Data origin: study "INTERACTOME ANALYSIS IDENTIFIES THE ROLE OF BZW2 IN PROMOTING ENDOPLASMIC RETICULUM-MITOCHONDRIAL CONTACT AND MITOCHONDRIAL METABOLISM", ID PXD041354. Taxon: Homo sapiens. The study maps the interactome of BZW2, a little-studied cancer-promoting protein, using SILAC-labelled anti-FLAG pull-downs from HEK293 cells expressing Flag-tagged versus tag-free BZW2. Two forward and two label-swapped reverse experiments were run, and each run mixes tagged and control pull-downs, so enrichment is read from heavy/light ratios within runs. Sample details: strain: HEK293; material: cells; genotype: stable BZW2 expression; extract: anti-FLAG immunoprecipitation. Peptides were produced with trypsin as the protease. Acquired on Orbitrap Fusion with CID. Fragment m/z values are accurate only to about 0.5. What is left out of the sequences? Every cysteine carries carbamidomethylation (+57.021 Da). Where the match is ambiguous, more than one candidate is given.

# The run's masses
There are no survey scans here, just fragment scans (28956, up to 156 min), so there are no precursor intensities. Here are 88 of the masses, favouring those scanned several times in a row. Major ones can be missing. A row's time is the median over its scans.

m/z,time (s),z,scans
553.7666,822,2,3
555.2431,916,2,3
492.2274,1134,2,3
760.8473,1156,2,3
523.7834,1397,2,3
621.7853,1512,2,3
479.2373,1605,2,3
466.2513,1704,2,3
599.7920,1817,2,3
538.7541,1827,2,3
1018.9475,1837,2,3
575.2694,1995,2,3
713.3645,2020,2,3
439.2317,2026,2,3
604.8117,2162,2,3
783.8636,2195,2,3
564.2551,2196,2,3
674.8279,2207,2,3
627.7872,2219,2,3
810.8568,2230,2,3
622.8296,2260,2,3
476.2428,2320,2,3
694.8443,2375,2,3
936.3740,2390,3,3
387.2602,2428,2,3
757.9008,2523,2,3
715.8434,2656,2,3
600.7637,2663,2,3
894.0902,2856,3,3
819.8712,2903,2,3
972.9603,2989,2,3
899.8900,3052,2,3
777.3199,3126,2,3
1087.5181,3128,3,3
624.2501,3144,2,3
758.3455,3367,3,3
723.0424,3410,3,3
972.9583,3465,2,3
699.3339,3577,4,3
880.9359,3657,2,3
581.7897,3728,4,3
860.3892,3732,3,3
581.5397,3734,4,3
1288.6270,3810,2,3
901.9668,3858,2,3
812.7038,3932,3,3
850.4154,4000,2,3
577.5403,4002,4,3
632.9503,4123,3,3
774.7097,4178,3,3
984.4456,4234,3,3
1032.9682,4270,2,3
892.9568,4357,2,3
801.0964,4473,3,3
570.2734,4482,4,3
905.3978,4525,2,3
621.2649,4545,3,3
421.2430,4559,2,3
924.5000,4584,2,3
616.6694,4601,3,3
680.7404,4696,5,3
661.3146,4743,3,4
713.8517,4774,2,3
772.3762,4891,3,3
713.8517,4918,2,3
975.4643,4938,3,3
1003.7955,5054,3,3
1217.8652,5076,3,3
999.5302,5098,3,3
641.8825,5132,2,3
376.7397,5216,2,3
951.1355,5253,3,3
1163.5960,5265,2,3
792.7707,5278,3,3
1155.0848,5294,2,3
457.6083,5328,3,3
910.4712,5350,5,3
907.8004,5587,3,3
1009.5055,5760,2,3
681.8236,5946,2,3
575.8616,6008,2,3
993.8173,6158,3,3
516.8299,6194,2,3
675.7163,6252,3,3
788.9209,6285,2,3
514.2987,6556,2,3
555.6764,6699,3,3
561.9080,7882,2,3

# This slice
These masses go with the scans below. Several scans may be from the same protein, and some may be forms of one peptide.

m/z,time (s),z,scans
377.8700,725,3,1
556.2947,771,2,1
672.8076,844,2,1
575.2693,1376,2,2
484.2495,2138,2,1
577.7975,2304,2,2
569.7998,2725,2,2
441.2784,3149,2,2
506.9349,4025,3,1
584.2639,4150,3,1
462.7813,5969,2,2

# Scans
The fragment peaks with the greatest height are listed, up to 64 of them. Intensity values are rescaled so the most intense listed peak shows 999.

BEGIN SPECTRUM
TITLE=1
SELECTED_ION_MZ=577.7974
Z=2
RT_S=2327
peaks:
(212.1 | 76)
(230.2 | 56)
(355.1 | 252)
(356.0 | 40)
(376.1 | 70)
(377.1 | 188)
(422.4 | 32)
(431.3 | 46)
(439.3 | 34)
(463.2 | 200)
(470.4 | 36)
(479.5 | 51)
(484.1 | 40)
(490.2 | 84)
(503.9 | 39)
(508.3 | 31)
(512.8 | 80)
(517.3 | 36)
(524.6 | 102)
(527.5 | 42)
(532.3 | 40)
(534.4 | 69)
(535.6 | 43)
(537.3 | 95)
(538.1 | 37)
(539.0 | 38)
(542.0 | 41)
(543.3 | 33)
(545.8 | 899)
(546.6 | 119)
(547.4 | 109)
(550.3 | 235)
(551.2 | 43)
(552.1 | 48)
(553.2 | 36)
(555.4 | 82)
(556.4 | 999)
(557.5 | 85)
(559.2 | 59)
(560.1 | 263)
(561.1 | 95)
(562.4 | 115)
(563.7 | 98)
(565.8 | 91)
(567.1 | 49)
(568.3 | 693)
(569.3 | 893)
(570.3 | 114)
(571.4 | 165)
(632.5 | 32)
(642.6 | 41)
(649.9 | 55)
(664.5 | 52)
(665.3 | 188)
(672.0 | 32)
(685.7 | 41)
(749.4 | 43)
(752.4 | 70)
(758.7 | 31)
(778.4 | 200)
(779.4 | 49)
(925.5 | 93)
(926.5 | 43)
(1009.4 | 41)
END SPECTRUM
Annotated peaks: 422.4 -> y3 | 550.3 -> y4 | 665.3 -> y5 | 778.4 -> y6 | 925.5 -> y7 | 463.2 -> y7++ | 512.8 -> y8++ | 230.2 -> b2 | 377.1 -> b3 | 490.2 -> b4 | 532.3 -> y4-H2O | 212.1 -> b2-H2O | 568.3 -> precursor-H2O++ | 551.2 -> y4 13C | 779.4 -> y6 13C | 926.5 -> y7 13C
Sequence: [Carbamyl]-SVFLDQM[Oxidation]KK [very likely, 85%]; or something else [long shot, 15%]
Source protein: eIF5-mimic protein 1 (BZW2, Q9Y6E2)

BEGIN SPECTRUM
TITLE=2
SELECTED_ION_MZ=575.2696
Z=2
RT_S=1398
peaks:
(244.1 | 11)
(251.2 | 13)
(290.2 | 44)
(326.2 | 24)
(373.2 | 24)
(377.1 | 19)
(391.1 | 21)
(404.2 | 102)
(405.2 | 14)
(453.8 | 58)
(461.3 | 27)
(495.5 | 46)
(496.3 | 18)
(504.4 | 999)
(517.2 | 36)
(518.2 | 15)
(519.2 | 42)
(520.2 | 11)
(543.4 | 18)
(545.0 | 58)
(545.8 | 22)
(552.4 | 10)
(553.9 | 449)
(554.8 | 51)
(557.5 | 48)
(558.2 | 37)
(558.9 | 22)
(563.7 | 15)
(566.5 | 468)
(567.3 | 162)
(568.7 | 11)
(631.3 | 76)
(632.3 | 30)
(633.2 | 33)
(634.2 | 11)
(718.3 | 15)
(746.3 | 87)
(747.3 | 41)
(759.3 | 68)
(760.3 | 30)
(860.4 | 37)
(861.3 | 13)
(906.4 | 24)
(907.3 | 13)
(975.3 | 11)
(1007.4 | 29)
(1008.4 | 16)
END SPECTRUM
Annotated peaks: 290.2 -> y2 | 404.2 -> y3 | 517.2 -> y4 | 631.3 -> y5 | 759.3 -> y6 | 906.4 -> y7 | 453.8 -> y7++ | 1007.4 -> y8 | 504.4 -> y8++ | 391.1 -> b3 | 519.2 -> b4 | 633.2 -> b5 | 746.3 -> b6 | 860.4 -> b7 | 975.3 -> b8 | 373.2 -> b3-H2O | 566.5 -> precursor-H2O++ | 405.2 -> y3 13C | 518.2 -> y4 13C | 520.2 -> b4 13C | 632.3 -> y5 13C | 634.2 -> b5 13C | 747.3 -> b6 13C | 760.3 -> y6 13C | 861.3 -> b7 13C | 907.3 -> y7 13C | 1008.4 -> y8 13C
Sequence: [Carbamyl]-VTM[Oxidation]QNLNDR [very likely, 90%]
Source protein: Keratin, type I cytoskeletal 10 (KRT10, P13645) (or a close relative), a common contaminant

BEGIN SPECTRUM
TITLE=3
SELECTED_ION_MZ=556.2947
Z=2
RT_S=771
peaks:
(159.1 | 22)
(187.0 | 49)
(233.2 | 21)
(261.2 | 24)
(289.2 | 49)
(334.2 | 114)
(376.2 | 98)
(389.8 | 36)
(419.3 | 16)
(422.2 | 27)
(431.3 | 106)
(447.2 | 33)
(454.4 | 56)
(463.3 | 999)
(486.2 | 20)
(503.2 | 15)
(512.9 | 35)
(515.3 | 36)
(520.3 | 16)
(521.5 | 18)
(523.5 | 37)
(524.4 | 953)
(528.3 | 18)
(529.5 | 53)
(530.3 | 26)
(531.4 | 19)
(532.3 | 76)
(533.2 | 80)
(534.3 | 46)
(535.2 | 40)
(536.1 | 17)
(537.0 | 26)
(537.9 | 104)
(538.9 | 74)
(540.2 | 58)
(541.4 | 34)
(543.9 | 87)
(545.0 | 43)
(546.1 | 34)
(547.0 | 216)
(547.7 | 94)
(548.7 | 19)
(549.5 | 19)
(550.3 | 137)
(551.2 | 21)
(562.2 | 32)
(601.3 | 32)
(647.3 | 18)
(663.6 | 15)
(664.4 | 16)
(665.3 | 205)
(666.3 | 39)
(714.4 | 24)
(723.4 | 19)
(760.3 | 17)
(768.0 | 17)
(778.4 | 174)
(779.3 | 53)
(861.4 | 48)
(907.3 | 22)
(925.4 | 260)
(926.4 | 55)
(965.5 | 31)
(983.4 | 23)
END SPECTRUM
Against scan 1, this peptide measures about 43.01 Da lighter. The peaks in common include that scan's y3, y4, y5, y6, y7, y7++ and y8++. Moved by the same mass: scan 1's b2 to 187.0, b3 to 334.2, b4 to 447.2.
Annotated peaks: 422.2 -> y3 | 550.3 -> y4 | 665.3 -> y5 | 778.4 -> y6 | 389.8 -> y6++ | 925.4 -> y7 | 463.3 -> y7++ | 512.9 -> y8++ | 187.0 -> b2 | 334.2 -> b3 | 447.2 -> b4 | 562.2 -> b5 | 965.5 -> b8 | 532.3 -> y4-H2O | 533.2 -> y4-NH3 | 907.3 -> y7-H2O | 159.1 -> a2 | 547.0 -> precursor-H2O++ | 551.2 -> y4 13C | 666.3 -> y5 13C | 779.3 -> y6 13C | 926.4 -> y7 13C
Sequence: SVFLDQM[Oxidation]KK [near certain, 99%]
Source protein: eIF5-mimic protein 1 (BZW2, Q9Y6E2)

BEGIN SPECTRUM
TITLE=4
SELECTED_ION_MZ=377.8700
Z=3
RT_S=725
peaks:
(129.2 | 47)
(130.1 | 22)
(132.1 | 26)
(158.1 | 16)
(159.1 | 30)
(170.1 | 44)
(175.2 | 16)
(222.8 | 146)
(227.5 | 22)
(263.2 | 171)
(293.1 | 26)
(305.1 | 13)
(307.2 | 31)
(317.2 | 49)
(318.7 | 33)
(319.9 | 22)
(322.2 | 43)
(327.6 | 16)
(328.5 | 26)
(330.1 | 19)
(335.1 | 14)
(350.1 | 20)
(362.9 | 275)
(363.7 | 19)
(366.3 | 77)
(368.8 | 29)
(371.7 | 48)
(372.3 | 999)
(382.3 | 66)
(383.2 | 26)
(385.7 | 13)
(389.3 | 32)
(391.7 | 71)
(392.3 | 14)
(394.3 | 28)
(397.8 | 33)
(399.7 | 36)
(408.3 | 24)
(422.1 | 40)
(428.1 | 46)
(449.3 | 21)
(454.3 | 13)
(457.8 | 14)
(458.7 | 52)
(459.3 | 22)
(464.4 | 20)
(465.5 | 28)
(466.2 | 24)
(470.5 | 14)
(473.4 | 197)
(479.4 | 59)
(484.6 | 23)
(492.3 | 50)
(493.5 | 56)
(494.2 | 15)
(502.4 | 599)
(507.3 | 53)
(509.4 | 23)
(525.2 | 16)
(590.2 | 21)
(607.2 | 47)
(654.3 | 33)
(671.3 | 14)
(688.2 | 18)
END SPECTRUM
Annotated peaks: 317.2 -> y3 | 263.2 -> y5++ | 654.3 -> y6 | 473.4 -> y8++ | 350.1 -> b2 | 607.2 -> b4
Sequence: WYKEAHVAK [near certain, 99%]
Source protein: eIF5-mimic protein 1 (BZW2, Q9Y6E2)

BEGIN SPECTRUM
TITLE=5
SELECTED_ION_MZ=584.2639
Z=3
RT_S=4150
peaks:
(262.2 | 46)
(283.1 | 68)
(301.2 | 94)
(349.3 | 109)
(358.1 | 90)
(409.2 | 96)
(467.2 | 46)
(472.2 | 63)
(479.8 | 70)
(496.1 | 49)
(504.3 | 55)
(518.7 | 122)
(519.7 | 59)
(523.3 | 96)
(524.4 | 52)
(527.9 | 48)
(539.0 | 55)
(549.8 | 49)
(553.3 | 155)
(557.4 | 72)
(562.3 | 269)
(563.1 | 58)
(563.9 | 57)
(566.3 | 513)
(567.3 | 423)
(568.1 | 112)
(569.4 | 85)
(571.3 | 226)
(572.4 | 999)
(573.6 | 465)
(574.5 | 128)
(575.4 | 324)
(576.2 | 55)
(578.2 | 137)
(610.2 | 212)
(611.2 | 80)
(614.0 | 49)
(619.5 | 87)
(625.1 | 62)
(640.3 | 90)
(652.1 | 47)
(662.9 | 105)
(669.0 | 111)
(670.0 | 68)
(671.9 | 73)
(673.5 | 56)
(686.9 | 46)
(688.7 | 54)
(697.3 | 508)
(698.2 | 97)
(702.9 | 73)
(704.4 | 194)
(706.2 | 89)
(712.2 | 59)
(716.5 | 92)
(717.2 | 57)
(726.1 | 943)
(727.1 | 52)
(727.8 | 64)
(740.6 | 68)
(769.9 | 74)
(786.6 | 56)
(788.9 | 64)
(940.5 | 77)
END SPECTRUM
Annotated peaks: 262.2 -> y2 | 409.2 -> y3 | 496.1 -> y4 | 553.3 -> y5 | 610.2 -> y6 | 697.3 -> y7 | 349.3 -> y7++ | 479.8 -> y10++ | 523.3 -> y11++ | 640.3 -> y13++ | 669.0 -> y14++ | 726.1 -> y16++ | 301.2 -> b3 | 358.1 -> b4 | 472.2 -> b6 | 706.2 -> b8 | 571.3 -> b13++ | 788.9 -> b18++ | 283.1 -> b3-H2O | 518.7 -> b12-H2O++ | 562.3 -> b13-H2O++ | 619.5 -> b15-H2O++ | 662.9 -> b16-H2O++ | 578.2 -> precursor-H2O+++ | 611.2 -> y6 13C | 698.2 -> y7 13C
Sequence: [Carbamyl]-GSLGGGFSSGGFSGGSFSR [likely, 80%]; or something else [long shot, 20%]
Source protein: Keratin, type I cytoskeletal 10 (KRT10, P13645) (or a close relative), a common contaminant, if the peptide is right

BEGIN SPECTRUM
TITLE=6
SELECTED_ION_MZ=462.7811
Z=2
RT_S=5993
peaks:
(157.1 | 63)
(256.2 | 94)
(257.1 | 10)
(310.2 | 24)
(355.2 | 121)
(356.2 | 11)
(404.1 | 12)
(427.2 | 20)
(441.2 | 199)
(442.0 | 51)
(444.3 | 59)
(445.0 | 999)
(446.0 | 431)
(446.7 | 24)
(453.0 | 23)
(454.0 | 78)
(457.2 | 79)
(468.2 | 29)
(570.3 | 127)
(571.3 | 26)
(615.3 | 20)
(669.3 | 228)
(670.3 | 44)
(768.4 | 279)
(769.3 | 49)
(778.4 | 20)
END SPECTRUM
Annotated peaks: 310.2 -> y2 | 457.2 -> y3 | 570.3 -> y4 | 669.3 -> y5 | 768.4 -> y6 | 157.1 -> b1 | 256.2 -> b2 | 355.2 -> b3 | 468.2 -> b4 | 615.3 -> b5 | 778.4 -> b6 | 356.2 -> b3 13C | 571.3 -> y4 13C | 670.3 -> y5 13C | 769.3 -> y6 13C
Sequence: [Carbamyl]-IVVLFYK [very likely, 90%]
Source protein: eIF5-mimic protein 1 (BZW2, Q9Y6E2) (or a close relative)

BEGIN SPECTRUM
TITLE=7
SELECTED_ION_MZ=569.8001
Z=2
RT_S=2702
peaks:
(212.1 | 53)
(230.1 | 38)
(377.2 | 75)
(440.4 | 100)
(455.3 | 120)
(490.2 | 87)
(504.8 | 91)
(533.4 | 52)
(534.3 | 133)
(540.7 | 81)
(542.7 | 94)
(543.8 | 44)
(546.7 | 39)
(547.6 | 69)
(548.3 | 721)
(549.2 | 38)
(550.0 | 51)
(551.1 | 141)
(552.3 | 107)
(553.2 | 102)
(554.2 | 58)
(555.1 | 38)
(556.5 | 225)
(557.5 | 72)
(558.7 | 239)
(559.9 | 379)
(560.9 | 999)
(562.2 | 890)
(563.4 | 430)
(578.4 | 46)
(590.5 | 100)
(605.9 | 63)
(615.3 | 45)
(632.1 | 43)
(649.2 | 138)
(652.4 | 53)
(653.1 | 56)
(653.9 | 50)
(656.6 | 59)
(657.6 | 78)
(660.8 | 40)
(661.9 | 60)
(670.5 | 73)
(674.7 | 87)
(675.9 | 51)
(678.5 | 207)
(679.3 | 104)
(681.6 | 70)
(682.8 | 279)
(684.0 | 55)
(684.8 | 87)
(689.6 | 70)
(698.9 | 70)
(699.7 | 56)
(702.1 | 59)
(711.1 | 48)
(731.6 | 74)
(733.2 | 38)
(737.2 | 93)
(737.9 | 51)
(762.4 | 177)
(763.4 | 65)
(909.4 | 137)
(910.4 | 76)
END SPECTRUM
Relative to scan 1, the neutral mass is about 15.99 Da lighter. The peaks in common include that scan's b2, b3 and b4. Moved by the same mass, divided by the ion's charge: scan 1's y4 to 534.3, y5 to 649.2, y6 to 762.4, y7 to 909.4, y7++ to 455.3.
Annotated peaks: 534.3 -> y4 | 649.2 -> y5 | 762.4 -> y6 | 909.4 -> y7 | 455.3 -> y7++ | 504.8 -> y8++ | 230.1 -> b2 | 377.2 -> b3 | 490.2 -> b4 | 733.2 -> b6 | 212.1 -> b2-H2O | 560.9 -> precursor-H2O++ | 763.4 -> y6 13C | 910.4 -> y7 13C
Sequence: [Carbamyl]-SVFLDQMKK [very likely, 85%]; or something else [long shot, 15%]
Source protein: eIF5-mimic protein 1 (BZW2, Q9Y6E2)

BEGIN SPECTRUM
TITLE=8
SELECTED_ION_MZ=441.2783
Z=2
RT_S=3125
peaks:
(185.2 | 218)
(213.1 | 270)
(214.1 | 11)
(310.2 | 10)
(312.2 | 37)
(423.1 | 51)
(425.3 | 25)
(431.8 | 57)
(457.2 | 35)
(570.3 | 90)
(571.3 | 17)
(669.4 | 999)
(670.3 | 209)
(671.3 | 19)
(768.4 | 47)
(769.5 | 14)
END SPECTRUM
Against scan 6, this peptide measures about 43.01 Da lighter. Recurring here: scan 6's y2, y3, y4, y5 and y6. Moved by the same mass: that scan's b2 to 213.1, b3 to 312.2, b4 to 425.3.
Annotated peaks: 310.2 -> y2 | 457.2 -> y3 | 570.3 -> y4 | 669.4 -> y5 | 768.4 -> y6 | 213.1 -> b2 | 312.2 -> b3 | 425.3 -> b4 | 185.2 -> a2 | 571.3 -> y4 13C | 670.3 -> y5 13C | 769.5 -> y6 13C
Sequence: IVVLFYK [near certain, 99%]
Source protein: eIF5-mimic protein 1 (BZW2, Q9Y6E2) (or a close relative)

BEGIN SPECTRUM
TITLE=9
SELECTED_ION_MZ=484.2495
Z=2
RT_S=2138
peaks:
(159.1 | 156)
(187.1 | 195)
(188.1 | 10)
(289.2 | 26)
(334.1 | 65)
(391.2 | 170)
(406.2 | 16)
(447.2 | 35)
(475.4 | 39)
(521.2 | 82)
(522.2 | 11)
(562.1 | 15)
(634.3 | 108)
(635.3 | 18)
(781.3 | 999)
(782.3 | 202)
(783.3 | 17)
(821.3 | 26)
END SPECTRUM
Relative to scan 3, this peptide measures about 144.09 Da lighter. The peaks in common include that scan's b2, b3, b4 and b5. Moved by the same mass: that scan's b8 to 821.3 (b7 here), y4 to 406.2 (y3 here), y5 to 521.2 (y4 here), y6 to 634.3 (y5 here), y7 to 781.3 (y6 here).
Annotated peaks: 406.2 -> y3 | 521.2 -> y4 | 634.3 -> y5 | 781.3 -> y6 | 391.2 -> y6++ | 187.1 -> b2 | 334.1 -> b3 | 447.2 -> b4 | 562.1 -> b5 | 821.3 -> b7 | 159.1 -> a2 | 475.4 -> precursor-H2O++ | 522.2 -> y4 13C | 635.3 -> y5 13C | 782.3 -> y6 13C
Sequence: SVFLDQMK [near certain, 99%]
Source protein: eIF5-mimic protein 1 (BZW2, Q9Y6E2)

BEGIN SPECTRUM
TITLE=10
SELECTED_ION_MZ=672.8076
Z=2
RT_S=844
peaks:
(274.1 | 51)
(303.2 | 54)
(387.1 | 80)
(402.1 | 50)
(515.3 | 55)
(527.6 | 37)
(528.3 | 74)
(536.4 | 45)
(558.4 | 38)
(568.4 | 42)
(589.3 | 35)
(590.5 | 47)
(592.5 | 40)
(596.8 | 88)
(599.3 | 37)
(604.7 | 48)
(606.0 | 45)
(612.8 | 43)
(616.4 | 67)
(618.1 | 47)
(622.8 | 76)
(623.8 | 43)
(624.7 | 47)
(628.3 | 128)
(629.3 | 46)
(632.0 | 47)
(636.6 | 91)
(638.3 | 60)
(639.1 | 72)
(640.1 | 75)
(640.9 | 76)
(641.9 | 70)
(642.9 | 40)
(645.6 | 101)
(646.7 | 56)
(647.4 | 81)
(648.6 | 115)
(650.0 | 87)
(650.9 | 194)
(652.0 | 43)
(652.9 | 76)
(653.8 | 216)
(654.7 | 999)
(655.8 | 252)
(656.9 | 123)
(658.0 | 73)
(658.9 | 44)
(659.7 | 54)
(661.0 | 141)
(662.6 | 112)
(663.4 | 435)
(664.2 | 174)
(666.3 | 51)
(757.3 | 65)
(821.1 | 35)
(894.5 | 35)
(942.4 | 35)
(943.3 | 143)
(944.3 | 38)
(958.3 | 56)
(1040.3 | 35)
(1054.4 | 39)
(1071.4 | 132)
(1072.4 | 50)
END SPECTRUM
Annotated peaks: 387.1 -> y3 | 515.3 -> y4 | 628.3 -> y5 | 757.3 -> y6 | 943.3 -> y8 | 1071.4 -> y9 | 274.1 -> b2 | 402.1 -> b3 | 958.3 -> b8 | 1054.4 -> y9-NH3 | 663.4 -> precursor-H2O++ | 629.3 -> y5 13C | 944.3 -> y8 13C | 1072.4 -> y9 13C
Sequence: LCQGEELQSDR[Label:13C(6)15N(4)] [near certain, 99%]
Source protein: BTB/POZ domain-containing protein KCTD17 (KCTD17, Q8N5Z5)

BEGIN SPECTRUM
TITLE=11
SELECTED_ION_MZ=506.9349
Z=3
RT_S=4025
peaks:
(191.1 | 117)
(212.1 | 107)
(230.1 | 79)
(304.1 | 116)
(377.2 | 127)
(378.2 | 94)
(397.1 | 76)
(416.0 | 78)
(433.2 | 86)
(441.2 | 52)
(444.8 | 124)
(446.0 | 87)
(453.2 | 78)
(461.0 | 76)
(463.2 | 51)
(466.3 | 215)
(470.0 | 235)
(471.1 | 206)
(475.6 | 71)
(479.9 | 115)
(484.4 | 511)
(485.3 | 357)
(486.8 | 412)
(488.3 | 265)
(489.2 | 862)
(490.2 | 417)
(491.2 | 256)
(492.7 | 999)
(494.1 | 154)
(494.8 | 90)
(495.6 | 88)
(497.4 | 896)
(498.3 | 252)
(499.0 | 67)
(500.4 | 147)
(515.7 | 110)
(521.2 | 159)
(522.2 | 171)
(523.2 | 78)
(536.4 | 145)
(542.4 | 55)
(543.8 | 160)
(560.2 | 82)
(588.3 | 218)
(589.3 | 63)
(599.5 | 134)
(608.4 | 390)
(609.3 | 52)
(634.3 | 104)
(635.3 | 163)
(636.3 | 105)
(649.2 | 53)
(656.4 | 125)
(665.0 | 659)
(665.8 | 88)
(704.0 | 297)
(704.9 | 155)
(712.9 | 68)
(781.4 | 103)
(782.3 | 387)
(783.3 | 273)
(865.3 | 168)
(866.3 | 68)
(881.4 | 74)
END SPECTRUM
Annotated peaks: 489.2 -> y4 | 588.3 -> y5 | 416.0 -> y7++ | 479.9 -> y8++ | 543.8 -> y9++ | 608.4 -> y10++ | 665.0 -> y11++ | 191.1 -> b1 | 304.1 -> b2 | 433.2 -> b3 | 466.3 -> b7++ | 515.7 -> b8++ | 230.1 -> y2-H2O | 589.3 -> y5 13C
Sequence: [Carbamyl]-FLEQQNQVLQTK [likely, 80%]; or something else [long shot, 20%]
Source protein: Keratin, type II cytoskeletal 1 (KRT1, P04264) (or a close relative), a common contaminant, if the peptide is right

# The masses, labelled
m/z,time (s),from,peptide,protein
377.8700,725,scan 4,WYKEAHVAK,BZW2
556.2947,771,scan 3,SVFLDQM[Oxidation]KK,BZW2
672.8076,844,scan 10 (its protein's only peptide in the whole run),LCQGEELQSDR[Label:13C(6)15N(4)],KCTD17 (rests on one peptide)
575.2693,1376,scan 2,[Carbamyl]-VTM[Oxidation]QNLNDR,"KRT10 (or a close relative), a contaminant"
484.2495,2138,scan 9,SVFLDQMK,BZW2
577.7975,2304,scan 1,[Carbamyl]-SVFLDQM[Oxidation]KK,BZW2
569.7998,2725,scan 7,[Carbamyl]-SVFLDQMKK,BZW2
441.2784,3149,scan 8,IVVLFYK,BZW2 (or a close relative)
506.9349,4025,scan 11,[Carbamyl]-FLEQQNQVLQTK (uncertain),"KRT1 (or a close relative), a contaminant, if the peptide is right"
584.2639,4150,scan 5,[Carbamyl]-GSLGGGFSSGGFSGGSFSR (uncertain),"KRT10 (or a close relative), a contaminant, if the peptide is right"
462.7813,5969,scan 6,[Carbamyl]-IVVLFYK,BZW2 (or a close relative)

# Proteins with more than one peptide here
- Scans 1, 3, 4, 6, 7, 8 and 9: 4 peptides of eIF5-mimic protein 1 (BZW2, Q9Y6E2). These scans cover residues 363-369, 381-389 and 392-400 of its 419 residues. 1 of the peptides could also come from a close relative.